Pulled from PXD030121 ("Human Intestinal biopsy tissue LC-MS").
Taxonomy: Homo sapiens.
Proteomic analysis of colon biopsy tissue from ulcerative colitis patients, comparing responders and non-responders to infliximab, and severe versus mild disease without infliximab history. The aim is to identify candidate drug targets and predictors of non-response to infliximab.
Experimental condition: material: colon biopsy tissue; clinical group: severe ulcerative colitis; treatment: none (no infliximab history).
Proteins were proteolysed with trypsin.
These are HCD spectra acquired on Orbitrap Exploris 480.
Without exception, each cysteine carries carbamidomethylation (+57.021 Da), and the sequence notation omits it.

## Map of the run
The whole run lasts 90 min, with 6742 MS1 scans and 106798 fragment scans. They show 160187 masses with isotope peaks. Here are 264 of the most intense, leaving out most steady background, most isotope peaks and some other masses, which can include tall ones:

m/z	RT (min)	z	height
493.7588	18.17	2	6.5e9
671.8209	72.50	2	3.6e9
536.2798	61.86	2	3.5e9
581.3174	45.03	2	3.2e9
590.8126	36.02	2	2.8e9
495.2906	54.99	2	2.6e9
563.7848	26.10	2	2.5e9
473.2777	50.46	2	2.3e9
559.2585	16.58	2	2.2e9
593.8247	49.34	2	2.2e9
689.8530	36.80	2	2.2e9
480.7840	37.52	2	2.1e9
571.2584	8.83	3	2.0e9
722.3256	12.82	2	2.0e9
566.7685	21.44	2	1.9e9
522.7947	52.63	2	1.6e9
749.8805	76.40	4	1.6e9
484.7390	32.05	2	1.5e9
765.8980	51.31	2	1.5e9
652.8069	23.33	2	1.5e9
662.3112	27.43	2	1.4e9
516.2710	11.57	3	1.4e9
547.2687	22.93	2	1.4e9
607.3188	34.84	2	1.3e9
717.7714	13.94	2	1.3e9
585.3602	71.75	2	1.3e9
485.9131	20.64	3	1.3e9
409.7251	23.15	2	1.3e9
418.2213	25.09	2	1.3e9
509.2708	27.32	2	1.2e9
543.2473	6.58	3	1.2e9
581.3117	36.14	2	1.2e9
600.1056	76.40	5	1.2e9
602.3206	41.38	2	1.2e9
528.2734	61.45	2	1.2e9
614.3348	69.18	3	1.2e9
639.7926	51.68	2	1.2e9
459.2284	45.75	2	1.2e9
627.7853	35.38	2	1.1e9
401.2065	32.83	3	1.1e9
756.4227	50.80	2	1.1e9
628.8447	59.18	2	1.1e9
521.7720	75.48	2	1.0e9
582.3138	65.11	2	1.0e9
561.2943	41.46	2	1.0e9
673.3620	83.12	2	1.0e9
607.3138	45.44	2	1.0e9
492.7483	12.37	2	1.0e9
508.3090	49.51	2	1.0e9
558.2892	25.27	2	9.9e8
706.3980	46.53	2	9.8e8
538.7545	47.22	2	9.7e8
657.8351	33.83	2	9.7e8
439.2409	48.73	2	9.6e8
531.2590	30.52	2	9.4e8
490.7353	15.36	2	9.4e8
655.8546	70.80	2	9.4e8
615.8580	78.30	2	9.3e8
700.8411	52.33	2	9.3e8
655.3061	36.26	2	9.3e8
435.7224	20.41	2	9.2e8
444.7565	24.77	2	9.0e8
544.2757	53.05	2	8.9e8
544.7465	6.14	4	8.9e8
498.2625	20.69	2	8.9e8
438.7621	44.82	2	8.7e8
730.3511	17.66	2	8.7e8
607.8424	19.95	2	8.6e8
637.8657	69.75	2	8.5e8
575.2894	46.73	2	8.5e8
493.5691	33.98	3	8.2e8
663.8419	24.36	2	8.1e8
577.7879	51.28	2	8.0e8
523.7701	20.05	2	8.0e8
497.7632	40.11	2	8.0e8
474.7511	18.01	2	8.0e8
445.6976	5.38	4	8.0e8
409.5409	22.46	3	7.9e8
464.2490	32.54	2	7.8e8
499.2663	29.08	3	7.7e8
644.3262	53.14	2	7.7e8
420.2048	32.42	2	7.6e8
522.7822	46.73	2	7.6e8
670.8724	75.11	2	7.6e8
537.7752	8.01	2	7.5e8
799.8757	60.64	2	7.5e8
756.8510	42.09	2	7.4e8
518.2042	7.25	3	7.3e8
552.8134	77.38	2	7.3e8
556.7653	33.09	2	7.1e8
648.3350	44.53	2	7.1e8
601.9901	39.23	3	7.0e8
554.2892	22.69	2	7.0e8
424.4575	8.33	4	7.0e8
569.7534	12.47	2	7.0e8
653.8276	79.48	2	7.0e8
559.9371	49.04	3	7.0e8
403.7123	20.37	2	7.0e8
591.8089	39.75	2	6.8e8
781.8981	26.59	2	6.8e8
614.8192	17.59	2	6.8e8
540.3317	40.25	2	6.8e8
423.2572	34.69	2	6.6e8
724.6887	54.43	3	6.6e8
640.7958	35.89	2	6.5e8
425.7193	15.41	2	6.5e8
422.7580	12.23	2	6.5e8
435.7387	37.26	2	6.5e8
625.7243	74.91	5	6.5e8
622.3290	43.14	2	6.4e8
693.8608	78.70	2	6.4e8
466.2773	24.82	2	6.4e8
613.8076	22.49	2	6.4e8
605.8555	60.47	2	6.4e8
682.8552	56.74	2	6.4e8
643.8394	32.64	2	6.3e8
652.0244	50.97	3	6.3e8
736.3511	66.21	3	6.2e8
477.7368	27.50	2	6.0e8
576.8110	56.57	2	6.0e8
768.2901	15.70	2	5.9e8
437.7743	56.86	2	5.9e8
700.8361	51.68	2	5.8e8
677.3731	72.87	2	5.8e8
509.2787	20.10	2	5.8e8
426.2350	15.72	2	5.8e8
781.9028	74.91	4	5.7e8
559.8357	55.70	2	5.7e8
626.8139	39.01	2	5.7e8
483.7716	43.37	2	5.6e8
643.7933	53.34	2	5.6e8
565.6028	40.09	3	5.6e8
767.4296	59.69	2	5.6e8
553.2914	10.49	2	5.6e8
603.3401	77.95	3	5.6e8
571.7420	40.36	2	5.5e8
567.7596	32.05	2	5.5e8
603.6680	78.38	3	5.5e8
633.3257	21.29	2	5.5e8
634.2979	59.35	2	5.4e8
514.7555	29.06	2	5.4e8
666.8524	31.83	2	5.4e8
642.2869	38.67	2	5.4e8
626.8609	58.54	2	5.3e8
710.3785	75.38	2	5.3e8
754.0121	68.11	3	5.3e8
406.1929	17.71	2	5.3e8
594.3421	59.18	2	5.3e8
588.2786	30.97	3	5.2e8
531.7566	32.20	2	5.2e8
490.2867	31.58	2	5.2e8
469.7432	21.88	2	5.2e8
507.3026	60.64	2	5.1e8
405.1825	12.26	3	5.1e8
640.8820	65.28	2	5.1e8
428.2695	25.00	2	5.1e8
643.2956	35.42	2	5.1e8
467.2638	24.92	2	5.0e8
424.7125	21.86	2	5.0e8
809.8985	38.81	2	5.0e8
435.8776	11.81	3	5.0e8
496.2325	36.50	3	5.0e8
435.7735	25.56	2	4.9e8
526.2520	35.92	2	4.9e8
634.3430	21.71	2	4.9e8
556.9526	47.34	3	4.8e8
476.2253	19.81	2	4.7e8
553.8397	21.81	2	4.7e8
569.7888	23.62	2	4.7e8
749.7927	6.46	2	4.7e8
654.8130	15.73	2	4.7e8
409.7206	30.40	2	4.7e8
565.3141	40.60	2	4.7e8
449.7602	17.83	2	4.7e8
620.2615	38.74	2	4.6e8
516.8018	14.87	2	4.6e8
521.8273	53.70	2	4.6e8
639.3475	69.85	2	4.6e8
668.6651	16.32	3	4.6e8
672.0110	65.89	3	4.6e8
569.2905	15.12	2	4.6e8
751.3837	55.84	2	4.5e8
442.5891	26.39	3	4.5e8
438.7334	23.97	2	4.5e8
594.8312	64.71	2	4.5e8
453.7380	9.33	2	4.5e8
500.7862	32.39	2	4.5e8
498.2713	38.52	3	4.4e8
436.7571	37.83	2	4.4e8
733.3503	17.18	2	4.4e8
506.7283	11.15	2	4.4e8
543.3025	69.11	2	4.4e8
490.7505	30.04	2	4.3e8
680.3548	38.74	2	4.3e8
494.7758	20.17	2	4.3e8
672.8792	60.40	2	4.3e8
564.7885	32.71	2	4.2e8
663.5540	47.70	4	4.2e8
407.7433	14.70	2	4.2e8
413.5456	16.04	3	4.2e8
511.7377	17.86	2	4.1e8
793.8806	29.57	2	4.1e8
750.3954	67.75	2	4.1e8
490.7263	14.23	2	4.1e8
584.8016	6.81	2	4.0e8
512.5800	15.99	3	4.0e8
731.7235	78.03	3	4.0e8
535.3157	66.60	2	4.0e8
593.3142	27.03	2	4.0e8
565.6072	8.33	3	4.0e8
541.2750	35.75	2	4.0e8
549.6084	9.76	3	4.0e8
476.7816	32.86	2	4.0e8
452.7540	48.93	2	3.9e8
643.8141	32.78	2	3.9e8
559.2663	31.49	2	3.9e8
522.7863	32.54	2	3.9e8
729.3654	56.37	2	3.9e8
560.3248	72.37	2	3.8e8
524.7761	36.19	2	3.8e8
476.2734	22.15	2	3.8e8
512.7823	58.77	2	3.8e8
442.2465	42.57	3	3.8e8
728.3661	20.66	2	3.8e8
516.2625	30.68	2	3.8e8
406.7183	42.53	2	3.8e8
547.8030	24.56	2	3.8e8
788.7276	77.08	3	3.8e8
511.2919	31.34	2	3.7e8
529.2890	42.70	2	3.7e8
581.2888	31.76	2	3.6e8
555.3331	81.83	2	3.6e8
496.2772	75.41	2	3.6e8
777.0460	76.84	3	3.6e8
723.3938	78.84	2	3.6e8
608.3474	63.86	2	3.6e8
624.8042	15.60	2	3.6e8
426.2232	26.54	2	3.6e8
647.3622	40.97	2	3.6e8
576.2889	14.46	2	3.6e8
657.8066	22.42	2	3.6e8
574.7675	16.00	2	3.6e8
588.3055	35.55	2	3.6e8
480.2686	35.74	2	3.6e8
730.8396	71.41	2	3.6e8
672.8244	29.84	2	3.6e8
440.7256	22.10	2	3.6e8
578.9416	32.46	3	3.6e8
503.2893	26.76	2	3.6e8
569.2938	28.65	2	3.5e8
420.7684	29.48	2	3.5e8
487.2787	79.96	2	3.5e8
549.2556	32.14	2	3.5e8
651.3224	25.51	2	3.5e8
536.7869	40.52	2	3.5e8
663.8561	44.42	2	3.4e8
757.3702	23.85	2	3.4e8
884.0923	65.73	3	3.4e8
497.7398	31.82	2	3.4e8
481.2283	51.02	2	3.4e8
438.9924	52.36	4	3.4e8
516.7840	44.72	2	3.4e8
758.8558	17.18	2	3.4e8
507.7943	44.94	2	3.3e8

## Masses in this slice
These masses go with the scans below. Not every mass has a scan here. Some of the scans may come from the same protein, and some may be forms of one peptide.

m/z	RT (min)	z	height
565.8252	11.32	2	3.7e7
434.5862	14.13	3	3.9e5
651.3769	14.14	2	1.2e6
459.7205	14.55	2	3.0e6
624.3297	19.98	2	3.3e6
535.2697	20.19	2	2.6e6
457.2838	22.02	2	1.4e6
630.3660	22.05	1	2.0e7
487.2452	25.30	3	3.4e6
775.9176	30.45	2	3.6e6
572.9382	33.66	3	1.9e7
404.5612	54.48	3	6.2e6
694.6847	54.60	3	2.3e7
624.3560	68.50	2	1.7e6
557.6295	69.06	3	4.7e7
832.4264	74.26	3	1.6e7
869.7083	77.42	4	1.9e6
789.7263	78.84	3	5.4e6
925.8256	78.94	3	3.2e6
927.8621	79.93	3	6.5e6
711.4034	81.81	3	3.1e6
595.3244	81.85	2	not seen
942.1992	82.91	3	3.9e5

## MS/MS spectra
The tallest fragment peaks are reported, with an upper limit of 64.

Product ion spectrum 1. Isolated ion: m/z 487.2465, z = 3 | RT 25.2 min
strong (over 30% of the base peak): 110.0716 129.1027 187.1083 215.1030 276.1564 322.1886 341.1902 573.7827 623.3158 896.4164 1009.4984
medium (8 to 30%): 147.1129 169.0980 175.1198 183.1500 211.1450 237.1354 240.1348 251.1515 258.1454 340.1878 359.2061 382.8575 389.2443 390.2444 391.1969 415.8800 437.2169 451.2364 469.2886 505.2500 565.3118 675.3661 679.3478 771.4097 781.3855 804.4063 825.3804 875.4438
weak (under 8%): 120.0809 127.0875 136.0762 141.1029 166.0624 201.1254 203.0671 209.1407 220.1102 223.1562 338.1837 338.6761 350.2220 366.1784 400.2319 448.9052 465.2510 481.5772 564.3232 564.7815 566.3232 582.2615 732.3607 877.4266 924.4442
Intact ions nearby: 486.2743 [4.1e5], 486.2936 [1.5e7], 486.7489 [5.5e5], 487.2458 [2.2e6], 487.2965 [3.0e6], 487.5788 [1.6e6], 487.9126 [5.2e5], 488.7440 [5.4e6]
Peak annotations: 110.0716 = Imm-H, 120.0809 = Imm-F, 175.1198 = y1, 187.1083 = a2, 203.0671 = int DS, 209.1407 = int VH-CO, 215.1030 = b2, 223.1562 = int HL-CO, 237.1354 = int VH, 240.1348 = int EK-H2O, 251.1515 = int HL, 258.1454 = int EK, 322.1886 = y2, 338.6761 = y5-H2O²⁺, 350.2220 = int VHL, 366.1784 = int HLD, 382.8575 = y9³⁺, 391.1969 = y6²⁺, 415.8800 = y10³⁺, 437.2169 = y3, 448.9052 = y11³⁺, 451.2364 = b4, 465.2510 = int VHLD, 481.5772 = prec-NH3³⁺, 505.2500 = y8²⁺, 564.3232 = b5, 564.7815 = y9-H2O²⁺, 565.3118 = y4, 573.7827 = y9²⁺, 623.3158 = y10²⁺, 679.3478 = b6, 781.3855 = y6, 896.4164 = y7, 1009.4984 = y8
Proposed peptide: DVVHLDSEKDFR [0.99]
From: Protein disulfide-isomerase A5 (PDIA5, Q14554)

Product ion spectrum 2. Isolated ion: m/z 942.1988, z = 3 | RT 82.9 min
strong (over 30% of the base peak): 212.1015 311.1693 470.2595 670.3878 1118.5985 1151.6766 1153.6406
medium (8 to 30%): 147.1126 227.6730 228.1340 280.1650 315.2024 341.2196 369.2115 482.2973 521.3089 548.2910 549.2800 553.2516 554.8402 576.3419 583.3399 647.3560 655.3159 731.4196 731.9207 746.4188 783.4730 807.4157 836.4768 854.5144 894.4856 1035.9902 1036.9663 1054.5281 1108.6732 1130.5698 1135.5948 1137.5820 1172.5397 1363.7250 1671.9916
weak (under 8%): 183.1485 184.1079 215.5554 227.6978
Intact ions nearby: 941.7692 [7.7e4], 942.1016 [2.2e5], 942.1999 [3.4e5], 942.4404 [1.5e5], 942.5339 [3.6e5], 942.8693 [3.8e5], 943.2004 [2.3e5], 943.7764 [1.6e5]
Peak annotations: 147.1126 = y1, 184.1079 = int PN-CO, 212.1015 = int PN, 228.1340 = b2, 311.1693 = int PNV, 315.2024 = y3, 341.2196 = b3, 369.2115 = int PSIA, 470.2595 = b4, 482.2973 = int PSIAL, 521.3089 = int PLPNV, 576.3419 = y11²⁺, 583.3399 = b5, 670.3878 = b6, 731.4196 = y14²⁺, 731.9207 = y14²⁺+i, 783.4730 = y7, 807.4157 = b8-NH3, 836.4768 = y16²⁺, 854.5144 = y8, 1054.5281 = b10, 1135.5948 = b11-H2O, 1151.6766 = y11, 1363.7250 = b13, 1671.9916 = y16
Proposed peptide: NLLEISGPETVPLPNVPSIALPSK[Carbamyl]PAK [0.90]
From: Charged multivesicular body protein 4b (CHMP4B, Q9H444)

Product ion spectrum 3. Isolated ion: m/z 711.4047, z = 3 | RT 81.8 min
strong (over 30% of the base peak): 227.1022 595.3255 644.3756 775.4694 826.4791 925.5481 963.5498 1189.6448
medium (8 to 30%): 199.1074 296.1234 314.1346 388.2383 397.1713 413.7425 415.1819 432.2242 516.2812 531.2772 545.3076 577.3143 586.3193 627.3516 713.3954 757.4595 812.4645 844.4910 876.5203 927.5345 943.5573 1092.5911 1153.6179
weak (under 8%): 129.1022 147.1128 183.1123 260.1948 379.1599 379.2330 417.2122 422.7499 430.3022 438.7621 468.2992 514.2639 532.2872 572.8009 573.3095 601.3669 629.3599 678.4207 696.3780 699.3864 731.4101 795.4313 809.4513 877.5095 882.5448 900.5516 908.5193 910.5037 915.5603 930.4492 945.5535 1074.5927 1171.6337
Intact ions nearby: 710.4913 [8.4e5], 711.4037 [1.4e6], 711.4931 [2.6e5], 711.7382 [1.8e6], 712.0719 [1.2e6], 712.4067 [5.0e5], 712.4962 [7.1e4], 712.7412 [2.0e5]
Peak annotations: 129.1022 = a1, 147.1128 = y1, 199.1074 = int TP, 227.1022 = int PE, 260.1948 = y2, 296.1234 = int PES-H2O, 314.1346 = int PES, 379.2330 = b6²⁺, 388.2383 = y7²⁺, 413.7425 = b7-H2O²⁺, 415.1819 = int PEST, 417.2122 = b3, 422.7499 = b7²⁺, 430.3022 = y4, 438.7621 = y8²⁺, 516.2812 = int PFTAV, 545.3076 = b4, 586.3193 = y11-H2O²⁺, 595.3255 = y11²⁺, 601.3669 = int PYKVL, 627.3516 = b5-NH3, 629.3599 = int PFTAVL, 644.3756 = b5, 678.4207 = y6, 757.4595 = b6, 775.4694 = y7, 826.4791 = b7-H2O, 844.4910 = b7, 876.5203 = y8, 915.5603 = a8, 925.5481 = b8-H2O, 943.5573 = b8, 963.5498 = y9, 1092.5911 = y10, 1171.6337 = y11-H2O, 1189.6448 = y11
Proposed peptide: [Carbamyl]-LPYKVLSVPESTPFTAVLK [0.85]
From: Ubiquitin-fold modifier 1 (UFM1, P61960)

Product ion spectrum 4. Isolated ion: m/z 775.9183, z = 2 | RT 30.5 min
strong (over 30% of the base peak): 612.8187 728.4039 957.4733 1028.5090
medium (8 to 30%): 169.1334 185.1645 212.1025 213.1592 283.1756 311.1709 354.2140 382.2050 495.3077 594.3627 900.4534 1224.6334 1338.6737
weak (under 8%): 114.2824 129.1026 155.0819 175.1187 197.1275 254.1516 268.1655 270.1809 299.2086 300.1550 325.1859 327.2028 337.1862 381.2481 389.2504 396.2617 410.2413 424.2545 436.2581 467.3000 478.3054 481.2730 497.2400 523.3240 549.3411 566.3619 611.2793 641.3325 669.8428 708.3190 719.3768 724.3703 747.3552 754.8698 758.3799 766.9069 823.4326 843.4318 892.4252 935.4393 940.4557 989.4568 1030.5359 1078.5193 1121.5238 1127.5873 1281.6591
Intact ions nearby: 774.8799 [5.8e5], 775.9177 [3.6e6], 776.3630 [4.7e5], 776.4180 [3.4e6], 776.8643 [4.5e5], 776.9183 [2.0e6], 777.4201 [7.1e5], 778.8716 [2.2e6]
Peak annotations: 155.0819 = int GP, 169.1334 = int PV-CO, 175.1187 = y1, 185.1645 = a2, 197.1275 = int PV, 212.1025 = int PN, 213.1592 = b2, 254.1516 = int GPV, 268.1655 = int PVA, 270.1809 = b3, 299.2086 = a4, 311.1709 = int VGGP, 325.1859 = int GPVA, 327.2028 = b4, 389.2504 = y3, 396.2617 = a5, 424.2545 = b5, 523.3240 = b6, 566.3619 = a7, 594.3627 = b7, 612.8187 = y12²⁺, 641.3325 = y13²⁺, 669.8428 = y14²⁺, 719.3768 = y15²⁺, 728.4039 = y6, 766.9069 = prec-H2O²⁺, 823.4326 = b10, 843.4318 = y7, 900.4534 = y8, 940.4557 = y9-NH3, 957.4733 = y9, 1028.5090 = y10, 1127.5873 = y11, 1224.6334 = y12, 1281.6591 = y13, 1338.6737 = y14
Proposed peptide: LVGGPVAGGDPNQTIR [0.99]
From: Laminin subunit alpha-5 (LAMA5, O15230)

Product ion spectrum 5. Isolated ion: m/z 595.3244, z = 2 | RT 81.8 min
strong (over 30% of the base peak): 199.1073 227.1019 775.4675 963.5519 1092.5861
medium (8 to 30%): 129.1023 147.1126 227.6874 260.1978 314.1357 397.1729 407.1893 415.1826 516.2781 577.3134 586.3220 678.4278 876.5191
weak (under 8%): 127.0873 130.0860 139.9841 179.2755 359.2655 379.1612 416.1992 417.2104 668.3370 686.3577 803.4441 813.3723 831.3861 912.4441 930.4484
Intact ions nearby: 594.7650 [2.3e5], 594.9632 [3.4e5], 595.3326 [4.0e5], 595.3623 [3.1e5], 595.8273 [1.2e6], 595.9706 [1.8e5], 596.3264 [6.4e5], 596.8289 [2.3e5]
Relative to scan 3, the neutral mass is about 942.56 Da lighter. The peaks in common include scan 3's y1, y2, y6, y7, y8, y9 and y10.
Peak annotations: 129.1023 = y1-H2O, 130.0860 = y1-NH3, 147.1126 = y1, 199.1073 = a2, 227.1019 = b2, 260.1978 = y2, 314.1357 = b3, 359.2655 = y3, 397.1729 = b4-H2O, 415.1826 = b4, 417.2104 = int PFTA, 516.2781 = int PFTAV, 586.3220 = prec-H2O²⁺, 678.4278 = y6, 775.4675 = y7, 813.3723 = b8-H2O, 831.3861 = b8, 876.5191 = y8, 912.4441 = b9-H2O, 930.4484 = b9, 963.5519 = y9, 1092.5861 = y10
Proposed peptide: PESTPFTAVLK [0.99]
From: Ubiquitin-fold modifier 1 (UFM1, P61960)

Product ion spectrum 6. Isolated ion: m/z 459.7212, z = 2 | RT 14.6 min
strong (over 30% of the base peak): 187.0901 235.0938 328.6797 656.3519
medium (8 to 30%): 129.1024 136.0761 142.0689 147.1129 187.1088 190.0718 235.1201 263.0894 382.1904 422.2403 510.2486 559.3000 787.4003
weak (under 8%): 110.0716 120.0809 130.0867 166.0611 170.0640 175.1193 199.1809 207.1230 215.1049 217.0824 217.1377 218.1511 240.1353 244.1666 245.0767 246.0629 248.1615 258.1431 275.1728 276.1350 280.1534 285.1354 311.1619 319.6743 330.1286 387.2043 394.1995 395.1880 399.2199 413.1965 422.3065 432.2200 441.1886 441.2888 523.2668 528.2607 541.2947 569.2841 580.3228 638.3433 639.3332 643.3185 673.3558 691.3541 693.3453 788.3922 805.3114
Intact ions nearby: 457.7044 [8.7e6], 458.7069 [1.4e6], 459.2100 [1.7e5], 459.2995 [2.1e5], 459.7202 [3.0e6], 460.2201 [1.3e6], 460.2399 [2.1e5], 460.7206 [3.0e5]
Peak annotations: 110.0716 = Imm-H, 120.0809 = Imm-F, 129.1024 = y1-H2O, 130.0867 = y1-NH3, 147.1129 = y1, 207.1230 = int PH-CO, 235.0938 = a2, 235.1201 = int PH, 245.0767 = b2-H2O, 258.1431 = y2-NH3, 263.0894 = b2, 275.1728 = y2, 276.1350 = int FQ, 280.1534 = y4²⁺, 285.1354 = int HF, 328.6797 = y5²⁺, 382.1904 = int PHF, 394.1995 = y6²⁺, 413.1965 = int HFQ, 422.2403 = y3, 510.2486 = int PHFQ, 559.3000 = y4, 656.3519 = y5, 787.4003 = y6
Proposed peptide: MMPHFQK [0.99]
From: Protein disulfide-isomerase A5 (PDIA5, Q14554)

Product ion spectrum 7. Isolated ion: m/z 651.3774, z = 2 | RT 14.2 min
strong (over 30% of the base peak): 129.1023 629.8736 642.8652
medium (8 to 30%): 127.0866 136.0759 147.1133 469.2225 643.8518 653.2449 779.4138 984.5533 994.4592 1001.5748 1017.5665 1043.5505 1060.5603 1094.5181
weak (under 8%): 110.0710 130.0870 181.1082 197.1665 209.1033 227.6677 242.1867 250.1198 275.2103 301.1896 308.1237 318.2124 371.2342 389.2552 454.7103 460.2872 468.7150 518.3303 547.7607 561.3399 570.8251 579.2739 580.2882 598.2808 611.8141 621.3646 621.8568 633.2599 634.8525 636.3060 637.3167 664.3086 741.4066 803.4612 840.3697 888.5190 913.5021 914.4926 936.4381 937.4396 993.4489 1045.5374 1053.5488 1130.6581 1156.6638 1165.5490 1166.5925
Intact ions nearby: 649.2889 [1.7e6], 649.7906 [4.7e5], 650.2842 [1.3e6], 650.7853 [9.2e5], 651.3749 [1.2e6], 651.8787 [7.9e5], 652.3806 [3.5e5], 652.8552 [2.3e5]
Peak annotations: 129.1023 = y1-H2O, 130.0870 = y1-NH3, 147.1133 = y1, 242.1867 = b2, 301.1896 = y2-NH3, 318.2124 = y2, 371.2342 = b3, 389.2552 = y3, 460.2872 = y4, 561.3399 = y5, 642.8652 = prec-NH3²⁺, 741.4066 = b6, 803.4612 = y7, 913.5021 = b8, 914.4926 = y8-NH3, 984.5533 = b9, 1043.5505 = y9-NH3, 1060.5603 = y9
Proposed peptide: KIEQELTAAK[Carbamyl]K [0.90]
From: Charged multivesicular body protein 4b (CHMP4B, Q9H444)

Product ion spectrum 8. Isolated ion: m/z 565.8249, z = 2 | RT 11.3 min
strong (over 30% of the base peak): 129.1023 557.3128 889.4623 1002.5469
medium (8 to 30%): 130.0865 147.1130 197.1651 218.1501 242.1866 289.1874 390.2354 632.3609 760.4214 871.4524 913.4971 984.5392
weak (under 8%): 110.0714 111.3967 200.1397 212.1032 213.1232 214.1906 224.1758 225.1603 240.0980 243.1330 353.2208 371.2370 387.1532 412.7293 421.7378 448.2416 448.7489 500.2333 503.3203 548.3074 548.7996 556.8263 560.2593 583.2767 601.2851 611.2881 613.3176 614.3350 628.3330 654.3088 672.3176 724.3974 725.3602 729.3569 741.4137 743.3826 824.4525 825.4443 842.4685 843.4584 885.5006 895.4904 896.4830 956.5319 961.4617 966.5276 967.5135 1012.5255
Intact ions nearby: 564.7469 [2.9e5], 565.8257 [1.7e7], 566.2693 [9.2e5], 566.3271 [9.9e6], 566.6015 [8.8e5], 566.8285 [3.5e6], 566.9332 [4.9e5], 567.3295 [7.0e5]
Compared with scan 7, this peptide measures about 171.11 Da lighter. Shared peaks include scan 7's b2, b6, b8, b9 and y1. Shifted by that mass: scan 7's y3 to 218.1501 (y2 here), y4 to 289.1874 (y3 here), y5 to 390.2354 (y4 here), y7 to 632.3609 (y6 here), y9 to 889.4623 (y8 here).
Peak annotations: 129.1023 = y1-H2O, 130.0865 = y1-NH3, 147.1130 = y1, 200.1397 = y2-H2O, 214.1906 = a2, 218.1501 = y2, 224.1758 = b2-H2O, 225.1603 = b2-NH3, 242.1866 = b2, 243.1330 = int IE, 289.1874 = y3, 353.2208 = b3-H2O, 387.1532 = int EQE, 390.2354 = y4, 412.7293 = b7-H2O²⁺, 421.7378 = b7²⁺, 500.2333 = int IEQE, 503.3203 = y5, 556.8263 = prec-H2O²⁺, 557.3128 = prec-NH3²⁺, 628.3330 = b5, 632.3609 = y6, 741.4137 = b6, 760.4214 = y7, 824.4525 = b7-H2O, 825.4443 = b7-NH3, 842.4685 = b7, 871.4524 = y8-H2O, 885.5006 = a8, 889.4623 = y8, 895.4904 = b8-H2O, 896.4830 = b8-NH3, 913.4971 = b8, 966.5276 = b9-H2O, 967.5135 = b9-NH3, 984.5392 = b9, 1002.5469 = y9
Proposed peptide: KIEQELTAAK [0.99]
From: Charged multivesicular body protein 4b (CHMP4B, Q9H444)

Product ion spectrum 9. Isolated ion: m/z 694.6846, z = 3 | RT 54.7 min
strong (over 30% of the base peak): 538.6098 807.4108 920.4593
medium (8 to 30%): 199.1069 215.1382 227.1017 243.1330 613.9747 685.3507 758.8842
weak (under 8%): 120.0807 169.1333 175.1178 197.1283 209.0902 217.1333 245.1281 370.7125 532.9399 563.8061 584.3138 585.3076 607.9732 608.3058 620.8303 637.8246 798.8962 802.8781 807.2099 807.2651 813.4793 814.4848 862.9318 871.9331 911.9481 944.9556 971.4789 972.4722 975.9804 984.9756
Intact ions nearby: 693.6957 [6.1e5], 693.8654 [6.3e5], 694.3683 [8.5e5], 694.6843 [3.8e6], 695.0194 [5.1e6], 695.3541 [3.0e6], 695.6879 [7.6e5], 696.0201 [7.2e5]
Peak annotations: 120.0807 = Imm-F, 175.1178 = y1, 199.1069 = int EP-CO, 209.0902 = int EP-H2O, 215.1382 = a2, 217.1333 = int PF-CO, 227.1017 = int EP, 243.1330 = b2, 245.1281 = int PF, 370.7125 = y7²⁺, 563.8061 = y10²⁺, 584.3138 = y6, 613.9747 = y16³⁺, 620.8303 = y11²⁺, 685.3507 = y12²⁺, 758.8842 = y13²⁺, 798.8962 = y14-NH3²⁺, 807.4108 = y14²⁺, 862.9318 = y15-H2O²⁺, 871.9331 = y15²⁺, 911.9481 = y16-NH3²⁺, 920.4593 = y16²⁺, 975.9804 = y17-H2O²⁺, 984.9756 = y17²⁺
Proposed peptide: IEPEPFENCLLRPGSPAR [0.99]
From: Glutathione synthetase (GSS, P48637)

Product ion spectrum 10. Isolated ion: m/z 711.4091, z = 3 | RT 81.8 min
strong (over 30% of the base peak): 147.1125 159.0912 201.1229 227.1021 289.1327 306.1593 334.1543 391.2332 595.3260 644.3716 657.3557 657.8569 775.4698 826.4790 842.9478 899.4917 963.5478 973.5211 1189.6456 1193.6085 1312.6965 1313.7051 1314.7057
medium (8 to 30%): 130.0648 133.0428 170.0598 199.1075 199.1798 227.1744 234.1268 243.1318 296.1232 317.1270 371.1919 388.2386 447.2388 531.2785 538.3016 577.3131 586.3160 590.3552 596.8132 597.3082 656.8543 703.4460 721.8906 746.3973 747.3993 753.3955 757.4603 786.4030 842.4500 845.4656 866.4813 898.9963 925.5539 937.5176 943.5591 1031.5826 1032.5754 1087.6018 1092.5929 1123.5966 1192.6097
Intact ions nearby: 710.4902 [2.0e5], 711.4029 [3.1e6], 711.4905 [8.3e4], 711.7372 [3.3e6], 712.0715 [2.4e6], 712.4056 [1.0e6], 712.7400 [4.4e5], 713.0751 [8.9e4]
Peak annotations: 147.1125 = y1, 388.2386 = y7²⁺, 586.3160 = y11-H2O²⁺, 595.3260 = y11²⁺, 644.3716 = b5, 757.4603 = b6, 775.4698 = y7, 826.4790 = b7-H2O, 842.9478 = b15-H2O²⁺, 925.5539 = b8-H2O, 943.5591 = b8, 963.5478 = y9, 1092.5929 = y10, 1189.6456 = y11
Proposed peptide: LPYK[Carbamyl]VLSVPESTPFTAVLK [0.40]
From: Ubiquitin-fold modifier 1 (UFM1, P61960), if the peptide is right

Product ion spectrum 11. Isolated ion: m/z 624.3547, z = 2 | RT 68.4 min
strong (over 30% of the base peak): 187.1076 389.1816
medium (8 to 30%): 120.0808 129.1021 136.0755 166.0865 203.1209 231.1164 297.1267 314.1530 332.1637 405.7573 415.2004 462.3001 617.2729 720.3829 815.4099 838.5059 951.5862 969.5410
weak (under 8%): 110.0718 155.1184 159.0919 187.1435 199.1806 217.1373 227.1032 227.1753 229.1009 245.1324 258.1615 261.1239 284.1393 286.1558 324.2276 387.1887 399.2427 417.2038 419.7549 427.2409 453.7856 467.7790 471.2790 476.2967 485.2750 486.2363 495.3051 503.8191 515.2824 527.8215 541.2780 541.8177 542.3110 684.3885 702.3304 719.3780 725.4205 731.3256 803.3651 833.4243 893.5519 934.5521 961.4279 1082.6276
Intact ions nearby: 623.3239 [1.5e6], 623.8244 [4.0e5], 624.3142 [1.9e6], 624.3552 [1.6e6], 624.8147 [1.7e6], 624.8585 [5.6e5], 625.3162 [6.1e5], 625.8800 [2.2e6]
Peak annotations: 120.0808 = Imm-F, 166.0865 = y1, 297.1267 = y2, 324.2276 = int PLL, 387.1887 = b3, 419.7549 = b7²⁺, 467.7790 = b8-NH3²⁺, 476.2967 = b8²⁺, 515.2824 = b4, 541.8177 = b9²⁺, 725.4205 = b6, 838.5059 = b7, 934.5521 = b8-NH3, 951.5862 = b8, 1082.6276 = b9
Proposed peptide: KEEKPLLIMF [0.99]
From: Protein disulfide-isomerase A5 (PDIA5, Q14554)

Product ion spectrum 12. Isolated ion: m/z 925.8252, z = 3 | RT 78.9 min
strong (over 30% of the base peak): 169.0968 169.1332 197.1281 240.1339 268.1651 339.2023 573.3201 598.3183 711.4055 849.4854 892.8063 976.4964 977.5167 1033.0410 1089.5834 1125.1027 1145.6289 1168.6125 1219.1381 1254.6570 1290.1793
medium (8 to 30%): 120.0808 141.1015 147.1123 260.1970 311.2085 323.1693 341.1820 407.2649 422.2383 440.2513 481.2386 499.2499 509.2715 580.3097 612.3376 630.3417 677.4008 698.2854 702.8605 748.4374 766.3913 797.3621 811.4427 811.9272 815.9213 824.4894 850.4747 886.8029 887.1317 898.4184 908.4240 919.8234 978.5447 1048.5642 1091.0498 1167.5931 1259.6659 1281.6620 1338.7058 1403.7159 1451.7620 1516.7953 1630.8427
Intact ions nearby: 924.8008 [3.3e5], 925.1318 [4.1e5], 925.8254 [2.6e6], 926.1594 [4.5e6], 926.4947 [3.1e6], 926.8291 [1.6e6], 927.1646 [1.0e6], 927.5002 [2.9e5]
Peak annotations: no assignments
Proposed peptide: no confident match

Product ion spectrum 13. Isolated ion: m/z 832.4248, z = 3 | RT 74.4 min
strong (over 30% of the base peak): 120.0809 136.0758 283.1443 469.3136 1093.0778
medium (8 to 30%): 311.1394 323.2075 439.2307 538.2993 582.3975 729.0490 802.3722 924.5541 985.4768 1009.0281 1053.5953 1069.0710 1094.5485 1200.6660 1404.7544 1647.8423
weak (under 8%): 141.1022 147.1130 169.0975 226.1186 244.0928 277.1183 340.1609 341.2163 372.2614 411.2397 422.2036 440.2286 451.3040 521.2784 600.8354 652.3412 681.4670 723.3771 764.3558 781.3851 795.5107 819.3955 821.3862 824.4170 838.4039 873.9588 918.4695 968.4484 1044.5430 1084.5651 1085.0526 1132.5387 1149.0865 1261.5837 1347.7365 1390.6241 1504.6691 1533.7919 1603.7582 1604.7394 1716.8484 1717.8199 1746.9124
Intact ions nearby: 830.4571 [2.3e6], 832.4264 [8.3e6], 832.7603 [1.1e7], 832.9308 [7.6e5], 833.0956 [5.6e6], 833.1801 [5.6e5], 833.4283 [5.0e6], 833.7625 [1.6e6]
Peak annotations: 120.0809 = Imm-F, 136.0758 = Imm-Y, 141.1022 = int PA-CO, 147.1130 = y1, 169.0975 = int PA, 226.1186 = int PAG, 244.0928 = int NE, 277.1183 = int FE, 283.1443 = a2, 311.1394 = b2, 323.2075 = int PPK, 340.1609 = int PAGN, 372.2614 = y3, 439.2307 = int PAGNV, 451.3040 = y4-H2O, 469.3136 = y4, 538.2993 = int PAGNVV, 582.3975 = y5, 600.8354 = y10²⁺, 681.4670 = y6, 729.0490 = y20³⁺, 795.5107 = y7, 824.4170 = y14²⁺, 873.9588 = y15²⁺, 924.5541 = y8, 1009.0281 = y18²⁺, 1044.5430 = y19²⁺, 1053.5953 = y9, 1084.5651 = y20-NH3²⁺, 1093.0778 = y20²⁺, 1200.6660 = y10, 1347.7365 = y11, 1404.7544 = y12, 1533.7919 = y13, 1647.8423 = y14, 1746.9124 = y15
Proposed peptide: YFPAGNVVNEGFFEENVLPPKK [0.99]
From: Golgi-associated plant pathogenesis-related protein 1 (GLIPR2, Q9H4G4)

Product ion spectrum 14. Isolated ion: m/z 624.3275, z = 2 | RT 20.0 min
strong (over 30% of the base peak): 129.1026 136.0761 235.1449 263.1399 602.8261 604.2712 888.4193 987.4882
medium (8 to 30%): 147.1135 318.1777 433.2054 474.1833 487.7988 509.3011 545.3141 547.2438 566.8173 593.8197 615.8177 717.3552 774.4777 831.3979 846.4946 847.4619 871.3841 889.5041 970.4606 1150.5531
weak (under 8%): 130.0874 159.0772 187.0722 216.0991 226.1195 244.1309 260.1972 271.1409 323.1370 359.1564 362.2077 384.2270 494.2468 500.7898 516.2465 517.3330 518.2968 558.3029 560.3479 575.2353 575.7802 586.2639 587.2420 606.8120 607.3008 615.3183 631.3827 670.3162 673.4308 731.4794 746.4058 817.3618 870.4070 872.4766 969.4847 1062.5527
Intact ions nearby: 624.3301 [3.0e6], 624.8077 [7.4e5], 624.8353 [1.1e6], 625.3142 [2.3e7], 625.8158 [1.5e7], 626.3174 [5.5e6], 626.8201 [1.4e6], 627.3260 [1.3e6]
Peak annotations: 129.1026 = y1-H2O, 130.0874 = y1-NH3, 147.1135 = y1, 260.1972 = y2, 359.1564 = b3, 474.1833 = b4, 500.7898 = y8-NH3²⁺, 509.3011 = y8²⁺, 558.3029 = y9-NH3²⁺, 560.3479 = y4, 566.8173 = y9²⁺, 575.2353 = b5, 615.3183 = prec-H2O²⁺, 615.8177 = prec-NH3²⁺, 670.3162 = b6-H2O, 673.4308 = y5, 774.4777 = y6, 817.3618 = b7, 872.4766 = y7-NH3, 889.5041 = y7, 970.4606 = b8-H2O
Proposed peptide: DDKDTIEK[Carbamyl]LK [0.90]
From: Ras-related C3 botulinum toxin substrate 1 (RAC1, P63000) (or a close relative)

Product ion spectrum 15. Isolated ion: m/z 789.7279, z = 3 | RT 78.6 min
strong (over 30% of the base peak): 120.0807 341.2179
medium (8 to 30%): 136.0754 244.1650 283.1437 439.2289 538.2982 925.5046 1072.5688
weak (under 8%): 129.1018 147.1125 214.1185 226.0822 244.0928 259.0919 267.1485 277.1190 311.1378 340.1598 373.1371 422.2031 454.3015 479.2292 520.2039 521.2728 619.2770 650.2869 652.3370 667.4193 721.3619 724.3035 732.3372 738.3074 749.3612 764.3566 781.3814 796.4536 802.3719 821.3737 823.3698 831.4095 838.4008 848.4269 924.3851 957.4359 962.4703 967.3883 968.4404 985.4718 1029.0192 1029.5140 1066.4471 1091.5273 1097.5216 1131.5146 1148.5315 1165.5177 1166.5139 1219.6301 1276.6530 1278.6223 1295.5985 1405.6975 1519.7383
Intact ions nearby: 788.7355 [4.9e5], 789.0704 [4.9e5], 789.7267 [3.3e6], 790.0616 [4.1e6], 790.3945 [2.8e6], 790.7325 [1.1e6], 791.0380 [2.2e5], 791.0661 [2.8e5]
Relative to scan 13, this peptide measures about 128.09 Da lighter. The peaks in common include that scan's b2 and y1. Moved by the same mass: that scan's y3 to 244.1650 (y2 here), y4 to 341.2179 (y3 here), y5 to 454.3015 (y4 here), y7 to 667.4193 (y6 here), y8 to 796.4536 (y7 here).
Peak annotations: 120.0807 = Imm-F, 129.1018 = y1-H2O, 136.0754 = Imm-Y, 147.1125 = y1, 214.1185 = int NV, 226.0822 = int NE-H2O, 244.0928 = int NE, 244.1650 = y2, 259.0919 = int EE, 277.1190 = int FE, 283.1437 = a2, 311.1378 = b2, 340.1598 = int PAGN, 341.2179 = y3, 373.1371 = int EEN, 439.2289 = int PAGNV, 454.3015 = y4, 479.2292 = b4, 520.2039 = int FEEN, 538.2982 = int PAGNVV, 650.2869 = b6, 667.4193 = y6, 721.3619 = a7, 732.3372 = b7-NH3, 749.3612 = b7, 796.4536 = y7, 831.4095 = b8-NH3, 848.4269 = b8, 925.5046 = y8, 962.4703 = b9, 1029.0192 = y19²⁺, 1029.5140 = y19²⁺+i, 1072.5688 = y9, 1131.5146 = b11-NH3, 1148.5315 = b11, 1219.6301 = y10, 1276.6530 = y11, 1295.5985 = b12, 1405.6975 = y12, 1519.7383 = y13
Proposed peptide: YFPAGNVVNEGFFEENVLPPK [0.99]
From: Golgi-associated plant pathogenesis-related protein 1 (GLIPR2, Q9H4G4)

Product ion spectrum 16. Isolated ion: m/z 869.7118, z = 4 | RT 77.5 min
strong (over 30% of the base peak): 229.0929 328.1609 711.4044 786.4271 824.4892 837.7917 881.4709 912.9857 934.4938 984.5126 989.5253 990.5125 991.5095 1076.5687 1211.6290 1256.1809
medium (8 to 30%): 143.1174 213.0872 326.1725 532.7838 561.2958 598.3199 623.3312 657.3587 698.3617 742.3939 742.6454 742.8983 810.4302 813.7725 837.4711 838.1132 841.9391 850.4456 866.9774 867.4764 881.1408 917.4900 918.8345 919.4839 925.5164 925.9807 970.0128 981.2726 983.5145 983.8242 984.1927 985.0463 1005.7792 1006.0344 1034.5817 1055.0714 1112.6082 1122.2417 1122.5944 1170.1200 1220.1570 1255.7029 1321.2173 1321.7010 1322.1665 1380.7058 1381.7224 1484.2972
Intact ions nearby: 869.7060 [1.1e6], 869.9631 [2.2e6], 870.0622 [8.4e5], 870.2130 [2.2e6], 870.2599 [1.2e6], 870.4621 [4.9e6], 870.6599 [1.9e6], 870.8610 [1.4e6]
Peak annotations: no assignments
Proposed peptide: no confident match

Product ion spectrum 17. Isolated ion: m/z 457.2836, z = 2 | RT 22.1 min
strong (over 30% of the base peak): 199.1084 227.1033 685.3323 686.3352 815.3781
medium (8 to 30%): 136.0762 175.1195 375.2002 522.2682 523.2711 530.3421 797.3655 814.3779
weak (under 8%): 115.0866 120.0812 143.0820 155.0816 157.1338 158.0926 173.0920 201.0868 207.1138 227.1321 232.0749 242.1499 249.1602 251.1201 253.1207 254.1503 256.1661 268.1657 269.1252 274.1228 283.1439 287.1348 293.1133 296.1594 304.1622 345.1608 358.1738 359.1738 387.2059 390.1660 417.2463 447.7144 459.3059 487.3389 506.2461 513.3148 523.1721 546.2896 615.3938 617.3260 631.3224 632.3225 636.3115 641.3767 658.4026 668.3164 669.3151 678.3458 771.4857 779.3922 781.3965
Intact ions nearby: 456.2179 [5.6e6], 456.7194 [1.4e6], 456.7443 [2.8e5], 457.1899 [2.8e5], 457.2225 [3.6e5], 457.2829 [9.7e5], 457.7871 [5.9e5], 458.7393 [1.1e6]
Peak annotations: 115.0866 = a2, 143.0820 = b2, 158.0926 = y1-NH3, 175.1195 = y1, 256.1661 = b3, 459.3059 = y3, 513.3148 = y4-NH3, 530.3421 = y4, 641.3767 = y5-NH3, 658.4026 = y5, 771.4857 = y6
Proposed peptide: AALQALK[Carbamyl]R [0.40]
From: Charged multivesicular body protein 4b (CHMP4B, Q9H444) (or a close relative), if the peptide is right

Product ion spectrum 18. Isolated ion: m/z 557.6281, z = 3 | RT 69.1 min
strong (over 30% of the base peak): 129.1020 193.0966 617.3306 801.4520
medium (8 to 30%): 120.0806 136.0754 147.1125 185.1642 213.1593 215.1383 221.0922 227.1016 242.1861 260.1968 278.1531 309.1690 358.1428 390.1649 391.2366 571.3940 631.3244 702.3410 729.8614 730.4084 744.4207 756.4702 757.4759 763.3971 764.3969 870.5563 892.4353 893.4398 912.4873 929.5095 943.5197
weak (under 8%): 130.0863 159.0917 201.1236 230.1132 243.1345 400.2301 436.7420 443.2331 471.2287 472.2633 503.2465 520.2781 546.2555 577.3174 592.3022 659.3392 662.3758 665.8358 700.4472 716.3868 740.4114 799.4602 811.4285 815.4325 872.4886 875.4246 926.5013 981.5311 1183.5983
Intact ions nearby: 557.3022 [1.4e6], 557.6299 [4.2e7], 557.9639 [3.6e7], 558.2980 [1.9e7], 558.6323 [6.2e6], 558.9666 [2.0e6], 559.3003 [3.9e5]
Peak annotations: 120.0806 = Imm-F, 129.1020 = y1-H2O, 130.0863 = y1-NH3, 147.1125 = y1, 309.1690 = y5²⁺, 436.7420 = y8²⁺, 472.2633 = y9²⁺, 592.3022 = b11²⁺, 617.3306 = y5, 730.4084 = y6, 801.4520 = y7, 872.4886 = y8, 926.5013 = y9-NH3, 943.5197 = y9, 1183.5983 = b11
Proposed peptide: FDSKHLAAALENLNK [0.90]
From: WASH complex subunit 5 (WASHC5, Q12768)
Likely co-fragmented peptide: GYEWWLMK (2+), giving 221.0922 = b2, 278.1531 = y2, 391.2366 = y3, 577.3174 = y4, 763.3971 = y5, 892.4353 = y6

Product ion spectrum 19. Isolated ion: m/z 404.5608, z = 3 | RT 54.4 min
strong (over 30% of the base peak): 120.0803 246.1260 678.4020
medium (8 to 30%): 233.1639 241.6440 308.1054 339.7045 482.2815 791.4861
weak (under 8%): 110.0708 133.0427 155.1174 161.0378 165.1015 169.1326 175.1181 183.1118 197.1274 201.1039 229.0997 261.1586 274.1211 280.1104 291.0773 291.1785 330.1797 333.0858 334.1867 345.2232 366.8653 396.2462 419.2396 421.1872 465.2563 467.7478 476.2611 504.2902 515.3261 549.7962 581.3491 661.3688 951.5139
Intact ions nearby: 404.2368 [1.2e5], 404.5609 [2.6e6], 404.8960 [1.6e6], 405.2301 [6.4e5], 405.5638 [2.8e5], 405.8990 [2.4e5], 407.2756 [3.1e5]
Peak annotations: 110.0708 = Imm-H, 120.0803 = Imm-F, 133.0427 = Imm-C(cam), 169.1326 = int PV-CO, 175.1181 = y1, 197.1274 = int PV, 233.1639 = a2, 241.6440 = y4²⁺, 246.1260 = int CI-CO, 261.1586 = b2, 274.1211 = int CI, 280.1104 = int FC-CO, 291.1785 = y5²⁺, 308.1054 = int FC, 334.1867 = int PVH, 339.7045 = y6²⁺, 345.2232 = y3, 366.8653 = y9³⁺, 396.2462 = y7²⁺, 421.1872 = b3, 465.2563 = y4-NH3, 467.7478 = y8-NH3²⁺, 476.2611 = y8²⁺, 482.2815 = y4, 504.2902 = int PVHGI, 549.7962 = y9²⁺, 581.3491 = y5, 661.3688 = y6-NH3, 678.4020 = y6, 791.4861 = y7, 951.5139 = y8
Proposed peptide: LFCIPVHGIR [0.99]
From: Inositol monophosphatase 1 (IMPA1, P29218)

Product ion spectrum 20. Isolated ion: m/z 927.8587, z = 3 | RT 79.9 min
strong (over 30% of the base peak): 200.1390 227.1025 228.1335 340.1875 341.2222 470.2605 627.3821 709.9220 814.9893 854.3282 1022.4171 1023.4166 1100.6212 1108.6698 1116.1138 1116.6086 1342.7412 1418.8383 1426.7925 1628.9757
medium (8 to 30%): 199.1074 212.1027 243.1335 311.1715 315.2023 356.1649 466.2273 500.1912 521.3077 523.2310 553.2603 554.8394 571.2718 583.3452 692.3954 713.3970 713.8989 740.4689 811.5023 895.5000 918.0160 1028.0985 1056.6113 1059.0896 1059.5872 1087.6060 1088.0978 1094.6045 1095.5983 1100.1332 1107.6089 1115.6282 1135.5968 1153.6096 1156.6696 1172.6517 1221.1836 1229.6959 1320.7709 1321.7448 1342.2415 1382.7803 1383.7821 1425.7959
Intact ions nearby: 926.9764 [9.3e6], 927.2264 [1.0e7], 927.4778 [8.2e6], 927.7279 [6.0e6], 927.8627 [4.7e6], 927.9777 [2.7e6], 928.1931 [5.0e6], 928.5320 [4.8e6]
Relative to scan 2, this peptide measures about 43.02 Da lighter. Shared peaks include scan 2's b2, b3, b4, b5 and y3. Moved by the same mass, divided by the ion's charge: scan 2's y7 to 740.4689, y8 to 811.5023, y11 to 1108.6698, y11²⁺ to 554.8394, y14²⁺ to 709.9220.
Peak annotations: 199.1074 = int PE-CO, 200.1390 = a2, 212.1027 = int PN, 227.1025 = int PE, 228.1335 = b2, 243.1335 = int LE, 311.1715 = int PNV, 315.2023 = y3, 341.2222 = b3, 470.2605 = b4, 521.3077 = int PLPNV, 554.8394 = y11²⁺, 583.3452 = b5, 627.3821 = y6, 709.9220 = y14²⁺, 740.4689 = y7, 811.5023 = y8, 814.9893 = y16²⁺, 1028.0985 = y20²⁺, 1056.6113 = y21²⁺, 1100.1332 = y22²⁺, 1108.6698 = y11, 1135.5968 = b11-H2O, 1153.6096 = b11, 1156.6696 = y23²⁺, 1221.1836 = y24²⁺, 1418.8383 = y14, 1628.9757 = y16
Proposed peptide: NLLEISGPETVPLPNVPSIALPSKPAK [0.99]
From: Charged multivesicular body protein 4b (CHMP4B, Q9H444)

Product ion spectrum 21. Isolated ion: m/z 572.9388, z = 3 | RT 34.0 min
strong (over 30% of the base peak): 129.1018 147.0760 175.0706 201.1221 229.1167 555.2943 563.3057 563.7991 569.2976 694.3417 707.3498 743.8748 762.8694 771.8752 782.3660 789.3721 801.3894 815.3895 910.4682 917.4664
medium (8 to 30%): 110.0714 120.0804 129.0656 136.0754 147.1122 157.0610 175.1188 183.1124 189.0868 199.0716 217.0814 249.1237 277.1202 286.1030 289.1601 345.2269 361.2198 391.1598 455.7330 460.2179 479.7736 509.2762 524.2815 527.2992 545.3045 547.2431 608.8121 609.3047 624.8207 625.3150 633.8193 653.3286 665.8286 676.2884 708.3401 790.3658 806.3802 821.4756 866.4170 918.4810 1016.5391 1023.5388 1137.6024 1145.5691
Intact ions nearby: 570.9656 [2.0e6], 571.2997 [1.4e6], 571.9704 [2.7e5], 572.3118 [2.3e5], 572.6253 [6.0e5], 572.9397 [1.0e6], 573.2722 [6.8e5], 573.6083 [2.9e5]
Peak annotations: 120.0804 = Imm-F, 136.0754 = Imm-Y, 147.0760 = a2, 157.0610 = b2-H2O, 175.0706 = b2, 175.1188 = y1, 286.1030 = b3-H2O, 361.2198 = y3, 391.1598 = int FEN, 455.7330 = y7²⁺, 524.2815 = y4, 569.2976 = y9²⁺, 624.8207 = y10-H2O²⁺, 625.3150 = y10-NH3²⁺, 633.8193 = y10²⁺, 653.3286 = y5, 707.3498 = y11²⁺, 762.8694 = y12-H2O²⁺, 771.8752 = y12²⁺, 782.3660 = y6, 806.3802 = y13-H2O²⁺, 815.3895 = y13²⁺, 910.4682 = y7, 1023.5388 = y8, 1137.6024 = y9
Proposed peptide: SSEFENIKEEYSVR [0.99]
From: Protein disulfide-isomerase A5 (PDIA5, Q14554)

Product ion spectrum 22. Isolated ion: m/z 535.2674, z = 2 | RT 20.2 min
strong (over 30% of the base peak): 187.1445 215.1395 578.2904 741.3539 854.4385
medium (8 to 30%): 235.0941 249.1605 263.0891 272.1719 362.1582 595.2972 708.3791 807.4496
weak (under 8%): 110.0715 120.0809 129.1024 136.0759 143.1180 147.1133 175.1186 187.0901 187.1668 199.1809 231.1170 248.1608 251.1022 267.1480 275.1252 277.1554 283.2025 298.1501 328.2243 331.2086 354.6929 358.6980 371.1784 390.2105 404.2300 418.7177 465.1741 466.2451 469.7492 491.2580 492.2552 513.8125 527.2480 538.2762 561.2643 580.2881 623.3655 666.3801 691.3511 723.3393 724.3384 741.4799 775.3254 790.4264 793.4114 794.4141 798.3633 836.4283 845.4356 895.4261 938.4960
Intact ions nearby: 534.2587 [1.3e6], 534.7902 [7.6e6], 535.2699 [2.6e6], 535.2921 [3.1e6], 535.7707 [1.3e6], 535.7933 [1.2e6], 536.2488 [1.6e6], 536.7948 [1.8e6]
Peak annotations: 110.0715 = Imm-H, 175.1186 = y1, 235.0941 = a2, 263.0891 = b2, 272.1719 = y2, 298.1501 = y5²⁺, 354.6929 = y6²⁺, 362.1582 = b3, 404.2300 = y7²⁺, 469.7492 = y8²⁺, 538.2762 = y4, 595.2972 = y5, 691.3511 = y6-NH3, 708.3791 = y6, 790.4264 = y7-NH3, 798.3633 = b7, 807.4496 = y7, 895.4261 = b8, 938.4960 = y8
Proposed peptide: MMVLGHEPR [0.99]
From: 26S proteasome non-ATPase regulatory subunit 14 (PSMD14, O00487)

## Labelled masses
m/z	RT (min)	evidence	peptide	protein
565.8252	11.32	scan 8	KIEQELTAAK	CHMP4B
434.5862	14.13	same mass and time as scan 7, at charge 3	KIEQELTAAK[Carbamyl]K	CHMP4B
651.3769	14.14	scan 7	KIEQELTAAK[Carbamyl]K	CHMP4B
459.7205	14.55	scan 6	MMPHFQK	PDIA5
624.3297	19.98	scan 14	DDKDTIEK[Carbamyl]LK	RAC1 (or a close relative)
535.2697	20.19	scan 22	MMVLGHEPR	PSMD14
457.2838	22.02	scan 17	AALQALK[Carbamyl]R (only a guess)	CHMP4B (or a close relative), if the peptide is right
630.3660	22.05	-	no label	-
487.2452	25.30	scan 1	DVVHLDSEKDFR	PDIA5
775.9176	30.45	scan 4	LVGGPVAGGDPNQTIR	LAMA5
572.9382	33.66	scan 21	SSEFENIKEEYSVR	PDIA5
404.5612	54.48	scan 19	LFCIPVHGIR	IMPA1
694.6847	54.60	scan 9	IEPEPFENCLLRPGSPAR	GSS
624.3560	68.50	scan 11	KEEKPLLIMF	PDIA5
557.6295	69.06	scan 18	FDSKHLAAALENLNK	WASHC5
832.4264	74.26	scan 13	YFPAGNVVNEGFFEENVLPPKK	GLIPR2
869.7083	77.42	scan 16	no label	-
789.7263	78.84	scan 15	YFPAGNVVNEGFFEENVLPPK	GLIPR2
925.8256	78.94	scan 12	no label	-
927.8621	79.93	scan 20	NLLEISGPETVPLPNVPSIALPSKPAK	CHMP4B
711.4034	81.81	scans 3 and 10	[Carbamyl]-LPYKVLSVPESTPFTAVLK	UFM1
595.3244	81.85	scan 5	PESTPFTAVLK	UFM1
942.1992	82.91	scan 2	NLLEISGPETVPLPNVPSIALPSK[Carbamyl]PAK	CHMP4B

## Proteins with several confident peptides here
- Scans 1, 6, 11 and 21: 4 peptides of Protein disulfide-isomerase A5 (PDIA5, Q14554). These scans cover residues 152-163, 168-177, 188-194 and 212-225 of its 519 residues.
- Scans 2, 7, 8 and 20: 3 peptides of Charged multivesicular body protein 4b (CHMP4B, Q9H444). These scans cover residues 46-56 and 179-205 of its 224 residues. Scan 17 may belong here too.
- Scans 3 and 5: 2 peptides of Ubiquitin-fold modifier 1 (UFM1, P61960). These scans cover residues 16-34 of its 85 residues. Scan 10 may belong here too.
- Scans 13 and 15: 2 peptides of Golgi-associated plant pathogenesis-related protein 1 (GLIPR2, Q9H4G4). These scans cover residues 133-154 of its 154 residues.